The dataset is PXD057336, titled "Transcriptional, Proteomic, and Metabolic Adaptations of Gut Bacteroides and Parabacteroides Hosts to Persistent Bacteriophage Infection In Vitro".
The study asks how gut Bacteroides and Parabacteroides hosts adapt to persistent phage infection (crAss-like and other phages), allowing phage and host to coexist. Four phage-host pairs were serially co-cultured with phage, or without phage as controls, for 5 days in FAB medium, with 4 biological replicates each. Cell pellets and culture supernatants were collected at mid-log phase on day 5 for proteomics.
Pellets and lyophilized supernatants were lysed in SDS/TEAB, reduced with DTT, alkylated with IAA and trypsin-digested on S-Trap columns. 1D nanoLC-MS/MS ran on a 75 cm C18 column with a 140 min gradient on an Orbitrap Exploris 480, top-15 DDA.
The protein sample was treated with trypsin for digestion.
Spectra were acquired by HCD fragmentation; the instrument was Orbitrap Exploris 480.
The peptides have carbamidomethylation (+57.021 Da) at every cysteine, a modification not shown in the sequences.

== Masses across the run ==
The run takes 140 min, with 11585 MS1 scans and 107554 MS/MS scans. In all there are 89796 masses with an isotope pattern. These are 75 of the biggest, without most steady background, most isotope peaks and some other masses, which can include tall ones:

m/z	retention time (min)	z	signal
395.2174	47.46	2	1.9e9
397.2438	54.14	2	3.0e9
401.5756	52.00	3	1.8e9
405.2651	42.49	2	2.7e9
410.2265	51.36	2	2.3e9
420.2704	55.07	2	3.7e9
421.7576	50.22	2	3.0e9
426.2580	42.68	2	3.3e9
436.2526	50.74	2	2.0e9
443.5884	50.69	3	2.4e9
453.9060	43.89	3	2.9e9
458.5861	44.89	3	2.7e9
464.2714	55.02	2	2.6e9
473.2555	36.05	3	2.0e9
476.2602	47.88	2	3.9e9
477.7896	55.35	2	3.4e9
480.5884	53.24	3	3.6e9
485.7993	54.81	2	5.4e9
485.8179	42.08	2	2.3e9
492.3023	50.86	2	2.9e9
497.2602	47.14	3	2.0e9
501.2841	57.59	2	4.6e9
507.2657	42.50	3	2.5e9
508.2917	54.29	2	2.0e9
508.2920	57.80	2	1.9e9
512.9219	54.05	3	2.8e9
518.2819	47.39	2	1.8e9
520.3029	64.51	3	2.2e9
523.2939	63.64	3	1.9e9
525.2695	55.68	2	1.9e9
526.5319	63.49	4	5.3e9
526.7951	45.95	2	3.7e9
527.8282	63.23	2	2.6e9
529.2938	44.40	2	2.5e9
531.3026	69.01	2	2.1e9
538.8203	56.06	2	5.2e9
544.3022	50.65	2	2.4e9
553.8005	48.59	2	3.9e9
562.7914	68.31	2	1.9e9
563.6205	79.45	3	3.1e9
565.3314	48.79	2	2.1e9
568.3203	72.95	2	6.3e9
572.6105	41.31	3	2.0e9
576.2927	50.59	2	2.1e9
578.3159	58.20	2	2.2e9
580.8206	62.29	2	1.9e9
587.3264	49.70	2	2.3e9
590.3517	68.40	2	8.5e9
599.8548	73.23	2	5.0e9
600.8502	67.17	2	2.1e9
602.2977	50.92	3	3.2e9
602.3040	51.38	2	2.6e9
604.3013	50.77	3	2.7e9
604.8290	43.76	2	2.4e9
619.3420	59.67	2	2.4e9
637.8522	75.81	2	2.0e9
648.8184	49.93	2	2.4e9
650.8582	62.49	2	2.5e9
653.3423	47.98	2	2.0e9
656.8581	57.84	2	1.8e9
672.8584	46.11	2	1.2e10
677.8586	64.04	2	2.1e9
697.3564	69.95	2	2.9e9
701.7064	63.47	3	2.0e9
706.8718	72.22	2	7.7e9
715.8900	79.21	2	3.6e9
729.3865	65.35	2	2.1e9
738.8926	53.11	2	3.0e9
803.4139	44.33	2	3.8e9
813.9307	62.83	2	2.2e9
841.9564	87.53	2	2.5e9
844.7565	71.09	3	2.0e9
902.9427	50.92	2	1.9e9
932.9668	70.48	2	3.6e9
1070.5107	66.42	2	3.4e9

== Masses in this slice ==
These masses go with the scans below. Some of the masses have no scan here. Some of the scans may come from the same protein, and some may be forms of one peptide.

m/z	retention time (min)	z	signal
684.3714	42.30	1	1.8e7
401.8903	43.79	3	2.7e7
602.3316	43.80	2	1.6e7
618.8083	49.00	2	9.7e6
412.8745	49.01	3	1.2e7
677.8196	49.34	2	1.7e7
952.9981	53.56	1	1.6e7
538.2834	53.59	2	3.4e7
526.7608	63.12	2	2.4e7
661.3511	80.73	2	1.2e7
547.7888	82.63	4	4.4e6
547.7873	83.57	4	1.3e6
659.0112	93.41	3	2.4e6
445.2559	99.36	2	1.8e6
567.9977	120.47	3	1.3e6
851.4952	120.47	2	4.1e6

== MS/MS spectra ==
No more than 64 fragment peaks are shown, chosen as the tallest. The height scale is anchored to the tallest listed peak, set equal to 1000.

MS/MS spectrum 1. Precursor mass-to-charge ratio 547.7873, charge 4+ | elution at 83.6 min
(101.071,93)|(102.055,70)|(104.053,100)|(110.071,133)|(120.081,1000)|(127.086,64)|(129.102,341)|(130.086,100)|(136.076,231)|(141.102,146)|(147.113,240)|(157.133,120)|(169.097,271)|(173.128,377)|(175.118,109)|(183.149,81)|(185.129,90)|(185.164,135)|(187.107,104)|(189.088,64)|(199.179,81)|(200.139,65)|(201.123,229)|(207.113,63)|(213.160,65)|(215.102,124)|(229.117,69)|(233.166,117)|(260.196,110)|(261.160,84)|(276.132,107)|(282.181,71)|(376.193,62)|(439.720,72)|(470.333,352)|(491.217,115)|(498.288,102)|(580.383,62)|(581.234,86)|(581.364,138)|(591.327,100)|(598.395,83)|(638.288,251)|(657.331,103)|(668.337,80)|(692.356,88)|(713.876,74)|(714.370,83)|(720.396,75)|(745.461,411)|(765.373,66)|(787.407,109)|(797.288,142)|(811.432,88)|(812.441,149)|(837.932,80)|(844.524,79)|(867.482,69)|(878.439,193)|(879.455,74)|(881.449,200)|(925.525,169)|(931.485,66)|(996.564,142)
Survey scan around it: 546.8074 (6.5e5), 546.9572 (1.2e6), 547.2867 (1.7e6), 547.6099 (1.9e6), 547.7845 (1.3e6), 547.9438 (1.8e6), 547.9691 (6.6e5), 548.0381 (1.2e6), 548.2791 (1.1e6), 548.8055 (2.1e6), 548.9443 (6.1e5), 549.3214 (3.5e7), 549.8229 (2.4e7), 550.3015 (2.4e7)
Annotated peaks: y1 +R 175.12; y7 878.44; y7²⁺ 439.72; y12²⁺ 657.33; y13²⁺ +L 713.88; y14²⁺ +F 787.41; y15²⁺ +T 837.93; y16²⁺ +S 881.45; b2 +VD 215.10; a2 187.11; imm(E) 102.06; imm(H) 110.07; imm(F) 120.08; imm(Y) 136.08
Assignment: VDIVSTFLGAHAVPEEYKGR
Estimated probability: 0.90

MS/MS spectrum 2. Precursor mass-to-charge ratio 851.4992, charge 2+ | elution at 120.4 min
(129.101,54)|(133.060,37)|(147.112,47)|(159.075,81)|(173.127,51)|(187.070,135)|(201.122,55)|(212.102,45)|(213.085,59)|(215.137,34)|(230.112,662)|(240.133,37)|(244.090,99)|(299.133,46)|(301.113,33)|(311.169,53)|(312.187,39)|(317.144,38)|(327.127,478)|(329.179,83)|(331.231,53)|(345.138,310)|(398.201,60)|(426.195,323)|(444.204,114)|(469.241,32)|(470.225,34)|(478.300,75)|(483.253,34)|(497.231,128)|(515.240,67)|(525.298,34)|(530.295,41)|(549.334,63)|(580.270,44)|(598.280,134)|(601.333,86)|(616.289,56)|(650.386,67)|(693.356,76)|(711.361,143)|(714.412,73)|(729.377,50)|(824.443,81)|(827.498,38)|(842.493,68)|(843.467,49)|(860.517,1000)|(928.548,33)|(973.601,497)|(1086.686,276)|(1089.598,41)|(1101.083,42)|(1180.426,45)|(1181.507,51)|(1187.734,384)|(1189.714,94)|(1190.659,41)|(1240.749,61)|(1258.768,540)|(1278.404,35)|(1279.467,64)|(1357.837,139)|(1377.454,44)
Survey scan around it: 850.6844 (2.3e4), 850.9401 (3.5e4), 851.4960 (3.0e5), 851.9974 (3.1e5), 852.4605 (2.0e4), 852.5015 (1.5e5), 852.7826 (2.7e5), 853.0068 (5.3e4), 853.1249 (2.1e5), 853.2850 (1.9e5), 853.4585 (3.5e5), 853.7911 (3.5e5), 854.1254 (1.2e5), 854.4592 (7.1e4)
Annotated peaks: y1 +K 147.11; y3 +AL 331.23; y4 +F 478.30; y5 +A 549.33; y6 +T 650.39; y8 +PL 860.52; y9 +L 973.60; y10 +L 1086.69; y11 +T 1187.73; y12 +A 1258.77; y13 +V 1357.84; b2 +DA 187.07; b3 +G 244.09; b4 +T 345.14; b5 +V 444.20; b6 +A 515.24; b7 +T 616.29; b8 +L 729.38; y1-H2O 129.10; y12-H2O 1240.75; b4-H2O 327.13; b5-H2O 426.20; b6-H2O 497.23; b7-H2O 598.28; b8-H2O 711.36; b9-H2O 824.44; a2 159.08; a4 317.14; int(TV-CO) 173.13; int(TV) 201.12; int(AGT-H2O) 212.10; int(TL) 215.14; int(AGT) 230.11; int(PLT) 312.19; int(AGTV) 329.18; int(PLTAF) 530.30; int(PLTAFA) 601.33
Assignment: DAGTVATLLPLTAFALK
Estimated probability: 0.90

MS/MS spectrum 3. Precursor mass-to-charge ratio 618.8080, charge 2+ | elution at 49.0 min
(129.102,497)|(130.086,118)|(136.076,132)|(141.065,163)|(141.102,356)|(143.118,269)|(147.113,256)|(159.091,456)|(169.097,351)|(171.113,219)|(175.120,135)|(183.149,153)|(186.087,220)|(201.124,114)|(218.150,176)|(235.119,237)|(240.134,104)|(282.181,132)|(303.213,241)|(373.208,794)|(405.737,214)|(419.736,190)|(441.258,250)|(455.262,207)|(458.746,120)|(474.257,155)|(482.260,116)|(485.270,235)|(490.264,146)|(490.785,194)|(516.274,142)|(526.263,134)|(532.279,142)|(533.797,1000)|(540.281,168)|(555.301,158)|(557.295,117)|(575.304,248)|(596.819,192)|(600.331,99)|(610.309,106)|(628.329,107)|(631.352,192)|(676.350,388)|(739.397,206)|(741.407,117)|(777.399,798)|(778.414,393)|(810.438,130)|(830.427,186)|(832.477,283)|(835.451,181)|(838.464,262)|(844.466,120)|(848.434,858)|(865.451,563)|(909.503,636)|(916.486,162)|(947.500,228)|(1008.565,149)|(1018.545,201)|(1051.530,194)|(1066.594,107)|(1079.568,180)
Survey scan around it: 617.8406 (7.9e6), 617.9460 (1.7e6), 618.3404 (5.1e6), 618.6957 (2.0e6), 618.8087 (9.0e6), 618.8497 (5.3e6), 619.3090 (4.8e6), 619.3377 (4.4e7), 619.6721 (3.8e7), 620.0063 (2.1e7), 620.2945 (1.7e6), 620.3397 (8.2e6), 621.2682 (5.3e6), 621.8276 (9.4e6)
Annotated peaks: y1 +R 175.12; y2 +K 303.21; y4 +ND 532.28; y5 +V 631.35; y6 +F 778.41; y7 +S 865.45; y8 +W 1051.53; y8²⁺ 526.26; b2 +AN 186.09; imm(W) 159.09
Assignment: ANWSFVNDKR
Estimated probability: 0.99
Probable co-eluting peptide: APIAEKEVAVATTTTPEK/3 at m/z 619.34, with y1 147.11; b2 169.10; b3 282.18; y3 373.21; y4 474.26; b5 482.26; y5 575.30; y6 676.35; b7 739.40; y7 777.40; b8 838.46; y8 848.43; b9 909.50; y9 947.50; b10 1008.57; y10 1018.55

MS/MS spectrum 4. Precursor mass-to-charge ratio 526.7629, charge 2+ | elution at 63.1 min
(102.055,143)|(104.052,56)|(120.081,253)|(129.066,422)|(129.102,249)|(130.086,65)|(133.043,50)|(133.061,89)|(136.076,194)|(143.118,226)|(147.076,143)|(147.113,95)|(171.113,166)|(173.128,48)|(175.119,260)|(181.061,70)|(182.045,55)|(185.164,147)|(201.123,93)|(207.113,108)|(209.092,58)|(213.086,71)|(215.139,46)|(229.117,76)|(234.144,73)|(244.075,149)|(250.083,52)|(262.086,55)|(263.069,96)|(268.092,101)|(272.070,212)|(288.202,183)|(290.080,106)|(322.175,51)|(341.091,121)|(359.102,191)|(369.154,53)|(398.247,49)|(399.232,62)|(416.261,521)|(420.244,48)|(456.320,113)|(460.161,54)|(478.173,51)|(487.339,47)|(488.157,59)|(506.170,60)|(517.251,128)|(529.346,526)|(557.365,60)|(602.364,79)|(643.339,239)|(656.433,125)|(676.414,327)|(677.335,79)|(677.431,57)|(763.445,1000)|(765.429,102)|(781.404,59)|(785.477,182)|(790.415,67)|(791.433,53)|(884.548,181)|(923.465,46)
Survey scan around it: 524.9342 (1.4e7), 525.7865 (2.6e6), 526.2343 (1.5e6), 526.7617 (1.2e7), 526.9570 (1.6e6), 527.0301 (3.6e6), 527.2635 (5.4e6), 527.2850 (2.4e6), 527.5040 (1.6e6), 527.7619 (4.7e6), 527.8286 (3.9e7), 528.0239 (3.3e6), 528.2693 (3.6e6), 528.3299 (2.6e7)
Annotated peaks: y1 +R 175.12; y2 +L 288.20; y3 +Q 416.26; y4 +I 529.35; y5 +F 676.41; y6 +S 763.45; b2 +EC 290.08; y3-H2O 398.25; y3-NH3 399.23; b2-H2O 272.07; b3-H2O 359.10; b4-H2O 506.17; a1 102.06; a2 262.09; imm(F) 120.08; imm(C(cam)) 133.04
Assignment: ECSFIQLR
Estimated probability: 0.99

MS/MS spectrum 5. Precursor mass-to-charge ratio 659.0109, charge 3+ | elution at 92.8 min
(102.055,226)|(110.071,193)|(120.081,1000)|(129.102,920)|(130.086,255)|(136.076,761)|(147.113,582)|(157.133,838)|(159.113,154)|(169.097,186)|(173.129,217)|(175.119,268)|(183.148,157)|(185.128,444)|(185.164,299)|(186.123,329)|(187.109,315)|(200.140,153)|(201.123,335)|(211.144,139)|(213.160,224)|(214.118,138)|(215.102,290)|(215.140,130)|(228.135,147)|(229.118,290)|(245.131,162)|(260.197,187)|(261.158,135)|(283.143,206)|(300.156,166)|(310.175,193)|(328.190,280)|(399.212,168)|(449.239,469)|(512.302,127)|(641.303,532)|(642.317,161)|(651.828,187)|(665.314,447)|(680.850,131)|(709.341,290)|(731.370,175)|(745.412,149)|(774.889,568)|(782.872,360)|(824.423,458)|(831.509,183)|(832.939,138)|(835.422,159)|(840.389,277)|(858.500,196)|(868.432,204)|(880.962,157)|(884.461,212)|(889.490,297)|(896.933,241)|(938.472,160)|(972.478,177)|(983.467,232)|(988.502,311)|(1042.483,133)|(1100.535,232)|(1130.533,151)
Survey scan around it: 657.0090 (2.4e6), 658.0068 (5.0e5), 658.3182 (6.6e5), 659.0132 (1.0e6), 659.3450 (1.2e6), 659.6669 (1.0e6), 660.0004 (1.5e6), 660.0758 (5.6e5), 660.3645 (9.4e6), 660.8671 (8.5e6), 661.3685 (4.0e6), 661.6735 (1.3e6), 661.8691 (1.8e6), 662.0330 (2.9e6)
Relative to scan 1, this peptide measures about 213.11 Da lighter. Shared peaks include that scan's b2. Moved by the same mass, divided by the ion's charge: that scan's y14²⁺ to 680.85 (y12²⁺ here), y15²⁺ to 731.37 (y13²⁺ here), y16²⁺ to 774.89 (y14²⁺ here).
Annotated peaks: y1 +K 147.11; y2 +Y 310.18; y5 +PEE 665.31; y7 +AV 835.42; y8 +H 972.48; y10 +GA 1100.54; y12²⁺ +FL 680.85; y13²⁺ +T 731.37; y14²⁺ +S 774.89; y15²⁺ +V 824.42; y16²⁺ +I 880.96; y17²⁺ +D 938.47; b2 +VD 215.10; b3 +I 328.19; y1-H2O 129.10; y1-NH3 130.09; a2 187.11; int(STFL) 449.24; imm(E) 102.06; imm(H) 110.07; imm(F) 120.08; imm(Y) 136.08
Assignment: VDIVSTFLGAHAVPEEYK
Estimated probability: 0.99

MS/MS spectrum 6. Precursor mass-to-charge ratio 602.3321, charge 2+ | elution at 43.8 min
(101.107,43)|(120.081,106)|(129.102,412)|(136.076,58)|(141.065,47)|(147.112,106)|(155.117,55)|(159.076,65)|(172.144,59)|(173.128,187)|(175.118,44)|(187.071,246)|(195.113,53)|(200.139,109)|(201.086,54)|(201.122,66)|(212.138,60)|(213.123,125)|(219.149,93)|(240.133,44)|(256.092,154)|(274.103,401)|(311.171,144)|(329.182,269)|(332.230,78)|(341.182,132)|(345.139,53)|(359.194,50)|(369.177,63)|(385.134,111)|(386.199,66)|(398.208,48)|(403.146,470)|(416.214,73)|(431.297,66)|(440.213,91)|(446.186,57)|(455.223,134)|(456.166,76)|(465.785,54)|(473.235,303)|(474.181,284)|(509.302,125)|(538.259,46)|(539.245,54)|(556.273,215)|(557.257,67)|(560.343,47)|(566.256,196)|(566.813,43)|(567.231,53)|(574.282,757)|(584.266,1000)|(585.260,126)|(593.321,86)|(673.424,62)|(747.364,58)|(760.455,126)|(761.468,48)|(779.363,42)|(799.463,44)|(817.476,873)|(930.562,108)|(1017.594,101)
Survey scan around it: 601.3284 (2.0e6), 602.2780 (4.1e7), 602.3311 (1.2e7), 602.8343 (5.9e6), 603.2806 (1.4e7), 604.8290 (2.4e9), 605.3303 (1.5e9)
Annotated peaks: y1 +K 147.11; y3 +GK 332.23; y4 +V 431.30; y5 +E 560.34; y6 +I 673.42; y7 +S 760.46; y8 +G 817.48; y9 +I 930.56; y9²⁺ 465.79; y10 +S 1017.59; y10²⁺ 509.30; y11²⁺ +D 566.81; b2 +AD 187.07; b3 +S 274.10; y1-H2O 129.10; y8-H2O 799.46; b3-H2O 256.09; b4-H2O 369.18; a2 159.08; p-H2O²⁺ 593.32; imm(K) 101.11
Assignment: ADSIGSIEVGKK
Estimated probability: 0.99

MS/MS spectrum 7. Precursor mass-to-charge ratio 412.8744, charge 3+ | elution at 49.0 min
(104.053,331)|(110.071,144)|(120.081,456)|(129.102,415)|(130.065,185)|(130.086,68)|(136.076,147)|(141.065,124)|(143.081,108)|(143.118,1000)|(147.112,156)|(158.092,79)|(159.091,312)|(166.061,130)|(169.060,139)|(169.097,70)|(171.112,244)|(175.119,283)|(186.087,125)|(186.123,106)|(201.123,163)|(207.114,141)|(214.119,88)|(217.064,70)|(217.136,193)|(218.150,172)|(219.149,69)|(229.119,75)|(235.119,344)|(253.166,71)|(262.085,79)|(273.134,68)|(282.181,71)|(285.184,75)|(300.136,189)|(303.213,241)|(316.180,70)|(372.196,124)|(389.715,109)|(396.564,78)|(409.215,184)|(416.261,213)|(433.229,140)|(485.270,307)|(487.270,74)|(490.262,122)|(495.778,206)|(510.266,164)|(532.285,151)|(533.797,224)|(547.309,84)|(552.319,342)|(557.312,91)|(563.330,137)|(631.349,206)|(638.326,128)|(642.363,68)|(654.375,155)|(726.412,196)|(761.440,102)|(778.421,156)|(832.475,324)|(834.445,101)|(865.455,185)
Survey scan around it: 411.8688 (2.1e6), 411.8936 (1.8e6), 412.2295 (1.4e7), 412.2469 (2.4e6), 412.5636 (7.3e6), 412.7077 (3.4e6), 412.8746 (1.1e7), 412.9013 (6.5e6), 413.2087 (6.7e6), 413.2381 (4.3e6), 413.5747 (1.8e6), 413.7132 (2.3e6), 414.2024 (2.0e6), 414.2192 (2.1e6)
Same neutral mass as scan 3, at another charge and at about the same time. Shared peaks include that scan's b2, y1, y2, y4, y5, y6 and y7.
Annotated peaks: y1 +R 175.12; y2 +K 303.21; y4 +ND 532.29; y5 +V 631.35; y5²⁺ 316.18; y6 +F 778.42; y6²⁺ 389.72; y7 +S 865.46; y7²⁺ 433.23; b2 +AN 186.09; b2-NH3 169.06; a2 158.09; imm(F) 120.08; imm(W) 159.09
Assignment: ANWSFVNDKR
Estimated probability: 0.99

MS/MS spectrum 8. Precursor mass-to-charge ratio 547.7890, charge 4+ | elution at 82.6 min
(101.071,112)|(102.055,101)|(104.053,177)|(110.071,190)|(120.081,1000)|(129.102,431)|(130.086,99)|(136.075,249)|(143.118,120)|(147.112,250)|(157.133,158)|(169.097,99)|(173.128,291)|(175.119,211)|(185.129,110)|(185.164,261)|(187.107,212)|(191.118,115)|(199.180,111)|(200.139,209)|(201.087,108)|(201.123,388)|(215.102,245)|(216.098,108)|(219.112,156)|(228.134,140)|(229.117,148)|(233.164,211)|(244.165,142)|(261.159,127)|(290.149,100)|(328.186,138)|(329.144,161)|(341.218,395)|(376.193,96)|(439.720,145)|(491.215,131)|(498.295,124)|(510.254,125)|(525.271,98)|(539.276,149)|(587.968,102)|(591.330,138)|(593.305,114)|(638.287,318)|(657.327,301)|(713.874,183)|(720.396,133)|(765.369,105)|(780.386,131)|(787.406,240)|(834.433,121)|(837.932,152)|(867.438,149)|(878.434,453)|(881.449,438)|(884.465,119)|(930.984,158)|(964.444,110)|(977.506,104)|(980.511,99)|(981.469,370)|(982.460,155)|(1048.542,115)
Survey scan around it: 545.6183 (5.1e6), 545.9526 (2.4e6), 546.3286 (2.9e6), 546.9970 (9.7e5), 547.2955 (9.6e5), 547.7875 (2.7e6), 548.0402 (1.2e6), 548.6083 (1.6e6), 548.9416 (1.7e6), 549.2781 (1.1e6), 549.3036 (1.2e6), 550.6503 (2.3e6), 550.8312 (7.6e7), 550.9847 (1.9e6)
Same precursor as scan 1. Recurring here: that scan's y1, y7, y7²⁺, y12²⁺, y13²⁺, y14²⁺, y15²⁺ and y16²⁺.
Annotated peaks: y1 +R 175.12; y7 878.43; y7²⁺ 439.72; y8 +V 977.51; y9 +A 1048.54; y10²⁺ +H 593.31; y12²⁺ +GA 657.33; y13²⁺ +L 713.87; y14²⁺ +F 787.41; y14³⁺ 525.27; y15²⁺ +T 837.93; y16²⁺ +S 881.45; y16³⁺ 587.97; y17²⁺ +V 930.98; b2 +VD 215.10; b3 +I 328.19; a2 187.11; imm(E) 102.06; imm(H) 110.07; imm(F) 120.08; imm(Y) 136.08
Assignment: VDIVSTFLGAHAVPEEYKGR
Estimated probability: 0.99

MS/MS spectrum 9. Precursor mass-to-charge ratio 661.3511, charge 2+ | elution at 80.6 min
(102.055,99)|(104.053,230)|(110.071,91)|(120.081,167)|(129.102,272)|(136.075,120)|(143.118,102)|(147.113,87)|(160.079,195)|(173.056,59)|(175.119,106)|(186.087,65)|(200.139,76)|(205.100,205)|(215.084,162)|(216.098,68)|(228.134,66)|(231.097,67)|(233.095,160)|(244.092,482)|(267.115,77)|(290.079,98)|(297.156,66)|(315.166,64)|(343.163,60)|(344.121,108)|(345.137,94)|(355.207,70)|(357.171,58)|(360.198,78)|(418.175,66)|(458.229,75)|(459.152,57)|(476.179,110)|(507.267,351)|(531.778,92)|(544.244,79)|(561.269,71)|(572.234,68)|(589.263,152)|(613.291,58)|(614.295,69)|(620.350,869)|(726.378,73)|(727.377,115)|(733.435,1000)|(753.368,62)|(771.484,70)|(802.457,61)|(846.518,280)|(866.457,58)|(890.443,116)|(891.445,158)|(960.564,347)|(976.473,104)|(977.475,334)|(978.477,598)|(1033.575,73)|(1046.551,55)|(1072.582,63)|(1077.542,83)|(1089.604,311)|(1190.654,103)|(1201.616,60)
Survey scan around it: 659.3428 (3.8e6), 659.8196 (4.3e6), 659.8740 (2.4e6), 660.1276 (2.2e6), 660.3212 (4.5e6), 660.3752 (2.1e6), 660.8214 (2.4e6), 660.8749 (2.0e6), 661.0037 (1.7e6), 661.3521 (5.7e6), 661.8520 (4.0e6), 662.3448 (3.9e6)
Annotated peaks: y1 +R 175.12; y3 +NA 360.20; y4 +F 507.27; y5 +I 620.35; y6 +I 733.44; y7 +L 846.52; y8 +N 960.56; y9 +E 1089.60; y10 +T 1190.65; b2 +MT 233.10; b4 +EN 476.18; b5 +L 589.26; y9-NH3 1072.58; b2-H2O 215.08; b4-NH3 459.15; b5-NH3 572.23; a2 205.10; a5 561.27; int(NA) 186.09; int(NL-CO) 200.14; int(EN-CO) 216.10; int(NL) 228.13; int(TE) 231.10; int(EN) 244.09; int(TEN) 345.14; imm(E) 102.06; imm(M) 104.05; imm(F) 120.08
Assignment: MTENLIIFNAR
Estimated probability: 0.99

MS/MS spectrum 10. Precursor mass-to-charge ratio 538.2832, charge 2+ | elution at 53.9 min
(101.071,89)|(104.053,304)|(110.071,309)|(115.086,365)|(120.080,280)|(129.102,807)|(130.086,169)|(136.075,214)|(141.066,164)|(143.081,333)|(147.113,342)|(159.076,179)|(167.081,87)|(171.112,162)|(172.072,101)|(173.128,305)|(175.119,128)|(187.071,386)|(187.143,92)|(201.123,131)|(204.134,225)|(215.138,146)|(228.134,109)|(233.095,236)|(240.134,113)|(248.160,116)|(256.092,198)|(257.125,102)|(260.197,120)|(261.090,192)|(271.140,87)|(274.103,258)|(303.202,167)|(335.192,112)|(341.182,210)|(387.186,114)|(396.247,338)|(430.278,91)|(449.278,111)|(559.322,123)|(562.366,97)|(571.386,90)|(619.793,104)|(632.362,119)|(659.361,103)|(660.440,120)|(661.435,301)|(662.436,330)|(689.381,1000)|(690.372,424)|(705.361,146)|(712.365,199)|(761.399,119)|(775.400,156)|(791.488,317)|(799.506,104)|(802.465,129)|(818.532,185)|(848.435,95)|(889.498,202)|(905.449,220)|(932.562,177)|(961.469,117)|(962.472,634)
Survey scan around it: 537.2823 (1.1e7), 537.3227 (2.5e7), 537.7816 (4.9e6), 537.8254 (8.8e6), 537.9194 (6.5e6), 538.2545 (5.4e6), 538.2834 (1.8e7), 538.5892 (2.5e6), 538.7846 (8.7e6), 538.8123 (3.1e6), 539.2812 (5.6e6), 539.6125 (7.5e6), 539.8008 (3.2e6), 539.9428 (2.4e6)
Against scan 6, this peptide measures about 128.10 Da lighter. Shared peaks include that scan's b2, b3 and y1. Moved by the same mass: that scan's y3 to 204.13 (y2 here), y4 to 303.20 (y3 here), y7 to 632.36 (y6 here), y8 to 689.38 (y7 here), y9 to 802.47 (y8 here).
Annotated peaks: y1 +K 147.11; y2 +G 204.13; y3 +V 303.20; y6 +SIE 632.36; y7 +G 689.38; y8 +I 802.47; y9 +S 889.50; b2 +AD 187.07; b3 +S 274.10; b4 +I 387.19; y1-H2O 129.10; y1-NH3 130.09; b3-H2O 256.09; a2 159.08
Assignment: ADSIGSIEVGK
Estimated probability: 0.99
Probable co-eluting peptide: IGGSAMEAIAR/2 at m/z 538.28, with b2 171.11; y1 175.12; b3 228.13; y4 430.28; y5 559.32; y7 761.40; y9 905.45; y10 962.47

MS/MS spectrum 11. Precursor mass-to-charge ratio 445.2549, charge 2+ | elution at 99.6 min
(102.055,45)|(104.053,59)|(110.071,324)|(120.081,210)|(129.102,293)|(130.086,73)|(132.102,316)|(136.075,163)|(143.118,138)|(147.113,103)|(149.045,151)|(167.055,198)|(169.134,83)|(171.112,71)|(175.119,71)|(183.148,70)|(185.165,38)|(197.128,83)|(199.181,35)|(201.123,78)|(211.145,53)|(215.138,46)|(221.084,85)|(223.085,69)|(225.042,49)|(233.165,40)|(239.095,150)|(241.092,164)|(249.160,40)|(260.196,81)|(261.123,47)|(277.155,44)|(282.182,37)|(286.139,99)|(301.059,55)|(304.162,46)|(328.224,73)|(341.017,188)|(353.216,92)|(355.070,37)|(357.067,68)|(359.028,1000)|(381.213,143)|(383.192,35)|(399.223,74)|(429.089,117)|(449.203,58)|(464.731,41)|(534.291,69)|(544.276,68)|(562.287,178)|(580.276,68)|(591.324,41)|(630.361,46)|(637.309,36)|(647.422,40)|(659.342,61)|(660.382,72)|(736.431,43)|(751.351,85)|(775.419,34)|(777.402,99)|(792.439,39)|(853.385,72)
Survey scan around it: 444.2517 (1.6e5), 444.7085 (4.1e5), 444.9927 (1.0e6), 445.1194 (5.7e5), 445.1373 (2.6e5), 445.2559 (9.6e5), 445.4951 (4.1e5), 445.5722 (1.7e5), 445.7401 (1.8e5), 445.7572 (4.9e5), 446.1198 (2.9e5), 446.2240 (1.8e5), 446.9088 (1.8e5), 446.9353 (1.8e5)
Annotated peaks: y1 +L 132.10; y3 +PV 328.22; b3 +EGV 286.14; b4 +I 399.22; b5 +Y 562.29; b6 +P 659.34; b4-H2O 381.21; b5-H2O 544.28; a1 102.06; a5 534.29; imm(Y) 136.08
Assignment: EGVIYPVL
Estimated probability: 0.98

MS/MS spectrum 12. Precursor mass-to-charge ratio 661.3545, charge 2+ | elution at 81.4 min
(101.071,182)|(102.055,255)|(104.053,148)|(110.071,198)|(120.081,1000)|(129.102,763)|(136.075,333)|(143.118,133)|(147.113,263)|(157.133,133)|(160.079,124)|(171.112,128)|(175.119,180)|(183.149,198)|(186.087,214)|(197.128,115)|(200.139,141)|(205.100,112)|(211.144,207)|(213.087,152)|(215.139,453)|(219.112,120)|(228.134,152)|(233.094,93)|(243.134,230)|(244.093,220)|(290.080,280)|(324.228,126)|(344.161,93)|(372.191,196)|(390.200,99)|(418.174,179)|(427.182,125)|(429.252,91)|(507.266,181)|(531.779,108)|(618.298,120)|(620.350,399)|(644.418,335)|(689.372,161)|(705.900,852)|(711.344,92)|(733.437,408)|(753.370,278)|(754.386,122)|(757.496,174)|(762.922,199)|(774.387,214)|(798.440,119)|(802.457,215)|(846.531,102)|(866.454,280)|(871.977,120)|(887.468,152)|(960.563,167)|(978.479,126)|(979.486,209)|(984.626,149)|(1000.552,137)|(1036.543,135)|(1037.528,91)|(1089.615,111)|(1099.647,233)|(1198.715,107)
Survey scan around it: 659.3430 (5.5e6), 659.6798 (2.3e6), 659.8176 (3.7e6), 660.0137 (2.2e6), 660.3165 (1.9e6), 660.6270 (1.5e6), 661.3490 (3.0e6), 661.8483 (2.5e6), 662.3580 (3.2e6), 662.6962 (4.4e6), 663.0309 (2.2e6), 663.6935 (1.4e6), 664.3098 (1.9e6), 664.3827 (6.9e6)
The same precursor as scan 9. The peaks in common include scan 9's b2, y1, y4, y5, y6, y7, y8 and y9.
Annotated peaks: y1 +R 175.12; y4 +FNA 507.27; y5 +I 620.35; y6 +I 733.44; y7 +L 846.53; y8 +N 960.56; y9 +E 1089.62; b2 +MT 233.09; a2 205.10; imm(E) 102.06; imm(M) 104.05; imm(F) 120.08
Assignment: MTENLIIFNAR
Estimated probability: 0.90

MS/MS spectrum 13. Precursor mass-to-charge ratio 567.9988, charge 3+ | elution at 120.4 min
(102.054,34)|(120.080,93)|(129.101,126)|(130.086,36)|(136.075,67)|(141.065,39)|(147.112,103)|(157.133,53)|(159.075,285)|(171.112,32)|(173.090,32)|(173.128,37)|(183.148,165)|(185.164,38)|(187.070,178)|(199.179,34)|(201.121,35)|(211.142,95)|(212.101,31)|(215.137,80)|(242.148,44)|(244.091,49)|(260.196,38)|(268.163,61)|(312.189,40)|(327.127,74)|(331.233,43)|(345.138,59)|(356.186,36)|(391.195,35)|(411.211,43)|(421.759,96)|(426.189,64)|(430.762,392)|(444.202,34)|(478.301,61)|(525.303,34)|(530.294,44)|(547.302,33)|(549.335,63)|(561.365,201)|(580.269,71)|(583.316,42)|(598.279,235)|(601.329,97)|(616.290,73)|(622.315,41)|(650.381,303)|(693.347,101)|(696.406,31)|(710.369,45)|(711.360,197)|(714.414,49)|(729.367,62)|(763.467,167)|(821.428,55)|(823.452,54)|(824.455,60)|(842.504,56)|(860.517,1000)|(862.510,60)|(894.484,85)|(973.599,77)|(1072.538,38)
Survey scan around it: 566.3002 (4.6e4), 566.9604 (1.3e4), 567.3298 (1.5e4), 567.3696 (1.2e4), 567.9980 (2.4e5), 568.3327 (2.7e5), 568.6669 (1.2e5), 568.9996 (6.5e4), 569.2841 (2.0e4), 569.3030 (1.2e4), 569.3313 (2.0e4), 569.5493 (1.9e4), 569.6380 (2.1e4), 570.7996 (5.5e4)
The same neutral mass as scan 2, at another charge and at about the same time. The peaks in common include that scan's b8, y1, y3, y4, y5, y6, y8 and y9.
Annotated peaks: y1 +K 147.11; y2 +L 260.20; y3 +A 331.23; y4 +F 478.30; y5 +A 549.34; y6 +T 650.38; y7 +L 763.47; y8 +P 860.52; y8²⁺ 430.76; y9 +L 973.60; b2 +DA 187.07; b3 +G 244.09; b4 +T 345.14; b5 +V 444.20; b7 +AT 616.29; b8 +L 729.37; y1-H2O 129.10; y1-NH3 130.09; y8-H2O 842.50; y8-H2O²⁺ 421.76; b4-H2O 327.13; b7-H2O 598.28; b8-H2O 711.36; a2 159.08; int(VA) 171.11; int(AT) 173.09; int(TV-CO) 173.13; int(LP-CO) 183.15; int(TV) 201.12; int(LP) 211.14; int(TL) 215.14; int(PLT) 312.19; int(TAFA) 391.20; int(PLTAF) 530.29; int(PLTAFA) 601.33; imm(F) 120.08
Assignment: DAGTVATLLPLTAFALK
Estimated probability: 0.99

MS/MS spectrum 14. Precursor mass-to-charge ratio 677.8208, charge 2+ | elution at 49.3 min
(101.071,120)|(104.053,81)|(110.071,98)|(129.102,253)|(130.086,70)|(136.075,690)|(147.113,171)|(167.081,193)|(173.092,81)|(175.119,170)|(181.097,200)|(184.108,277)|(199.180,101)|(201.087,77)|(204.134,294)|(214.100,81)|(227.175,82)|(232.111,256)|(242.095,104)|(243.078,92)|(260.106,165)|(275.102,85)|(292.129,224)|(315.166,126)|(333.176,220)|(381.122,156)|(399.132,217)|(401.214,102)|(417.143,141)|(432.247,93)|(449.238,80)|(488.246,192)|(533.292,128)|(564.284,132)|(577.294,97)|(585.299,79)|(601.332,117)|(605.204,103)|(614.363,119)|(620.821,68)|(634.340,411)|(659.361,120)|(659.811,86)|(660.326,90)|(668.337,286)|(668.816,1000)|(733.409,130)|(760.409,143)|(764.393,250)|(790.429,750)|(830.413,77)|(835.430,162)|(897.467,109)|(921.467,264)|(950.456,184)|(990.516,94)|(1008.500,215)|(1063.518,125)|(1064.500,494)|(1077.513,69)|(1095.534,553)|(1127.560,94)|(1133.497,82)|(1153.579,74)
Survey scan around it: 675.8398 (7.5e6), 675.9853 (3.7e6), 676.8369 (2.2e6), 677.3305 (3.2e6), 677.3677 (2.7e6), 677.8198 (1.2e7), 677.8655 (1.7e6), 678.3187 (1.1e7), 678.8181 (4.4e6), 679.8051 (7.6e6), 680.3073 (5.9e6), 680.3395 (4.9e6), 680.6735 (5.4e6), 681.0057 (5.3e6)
Annotated peaks: y1 +K 147.11; y2 +G 204.13; y3 +E 333.18; y4 +V 432.25; y5 +T 533.29; y6 +T 634.34; y7 +V 733.41; y8 +G 790.43; y9 +M 921.47; y10 +S 1008.50; y11 +S 1095.53; b2 +QM 260.11; y1-H2O 129.10; y1-NH3 130.09; y3-H2O 315.17; y11-H2O 1077.51; b2-H2O 242.10; b2-NH3 243.08; b4-NH3 417.14; b6-NH3 605.20; b11-H2O 1133.50; a1 101.07; a2 232.11; p-H2O²⁺ 668.82; imm(M) 104.05
Assignment: QMSSMGVTTVEGK
Estimated probability: 0.99

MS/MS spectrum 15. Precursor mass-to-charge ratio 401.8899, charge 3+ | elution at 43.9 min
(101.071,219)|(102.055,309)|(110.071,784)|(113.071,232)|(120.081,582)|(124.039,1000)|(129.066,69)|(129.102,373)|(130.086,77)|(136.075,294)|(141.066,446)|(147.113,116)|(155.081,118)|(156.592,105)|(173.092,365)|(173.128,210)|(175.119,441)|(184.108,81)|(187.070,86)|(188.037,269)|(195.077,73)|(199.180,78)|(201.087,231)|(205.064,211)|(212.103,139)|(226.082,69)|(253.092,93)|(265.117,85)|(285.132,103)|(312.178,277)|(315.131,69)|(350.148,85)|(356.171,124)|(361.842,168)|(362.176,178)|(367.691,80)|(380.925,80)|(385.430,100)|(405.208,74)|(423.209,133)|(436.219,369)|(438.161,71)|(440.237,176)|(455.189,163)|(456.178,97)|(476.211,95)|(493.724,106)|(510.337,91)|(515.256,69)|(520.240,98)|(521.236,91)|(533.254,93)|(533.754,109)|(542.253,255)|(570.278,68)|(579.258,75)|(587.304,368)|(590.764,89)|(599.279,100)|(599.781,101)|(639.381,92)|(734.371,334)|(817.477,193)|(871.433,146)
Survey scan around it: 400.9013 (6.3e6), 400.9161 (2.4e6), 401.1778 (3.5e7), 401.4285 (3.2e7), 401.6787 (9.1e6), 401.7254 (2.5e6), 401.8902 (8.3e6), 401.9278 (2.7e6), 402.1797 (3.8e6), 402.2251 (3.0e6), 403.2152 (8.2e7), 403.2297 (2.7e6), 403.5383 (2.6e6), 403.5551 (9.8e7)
Same neutral mass as scan 6, at another charge and at about the same time. Recurring here: scan 6's b2, y1 and y8.
Annotated peaks: y1 +K 147.11; y8 817.48; b2 +AD 187.07; y1-H2O 129.10; y1-NH3 130.09; imm(E) 102.06
Assignment: ADSIGSIEVGKK
Estimated probability: 0.90
Probable co-eluting peptide: GM[+15.9949]AENPDHFFQHR/4 at m/z 401.18, with y1 175.12; b2 205.06; y2 312.18; y3 440.24; y4 587.30; y5 734.37; y6 871.43

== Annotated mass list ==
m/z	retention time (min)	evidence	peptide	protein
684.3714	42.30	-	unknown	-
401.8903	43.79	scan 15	ADSIGSIEVGKK	hutI
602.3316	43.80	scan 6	ADSIGSIEVGKK	hutI
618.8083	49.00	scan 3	ANWSFVNDKR	Outer membrane protein beta-barrel domain-containing protein (A0A6N2XK47)
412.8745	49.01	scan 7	ANWSFVNDKR	Outer membrane protein beta-barrel domain-containing protein (A0A6N2XK47)
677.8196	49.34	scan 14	QMSSMGVTTVEGK	hutI
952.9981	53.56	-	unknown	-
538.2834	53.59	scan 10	ADSIGSIEVGK	hutI
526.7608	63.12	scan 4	ECSFIQLR	hutI
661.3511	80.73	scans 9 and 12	MTENLIIFNAR	hutI
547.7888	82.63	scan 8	VDIVSTFLGAHAVPEEYKGR	hutI
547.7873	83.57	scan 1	VDIVSTFLGAHAVPEEYKGR	hutI
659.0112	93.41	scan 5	VDIVSTFLGAHAVPEEYK	hutI
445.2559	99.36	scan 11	EGVIYPVL	hutI
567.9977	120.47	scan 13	DAGTVATLLPLTAFALK	hutI
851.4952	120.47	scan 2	DAGTVATLLPLTAFALK	hutI

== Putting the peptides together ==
- Scans 1, 2, 4, 5, 6, 8, 9, 10, 11, 12, 13, 14 and 15: 9 peptides of Imidazolonepropionase (hutI, A0A4Q5HLB2, Bacteroides intestinalis). These scans cover residues 1-11, 121-128, 137-149, 177-196, 289-305, 370-381 and 410-417 of its 417 residues.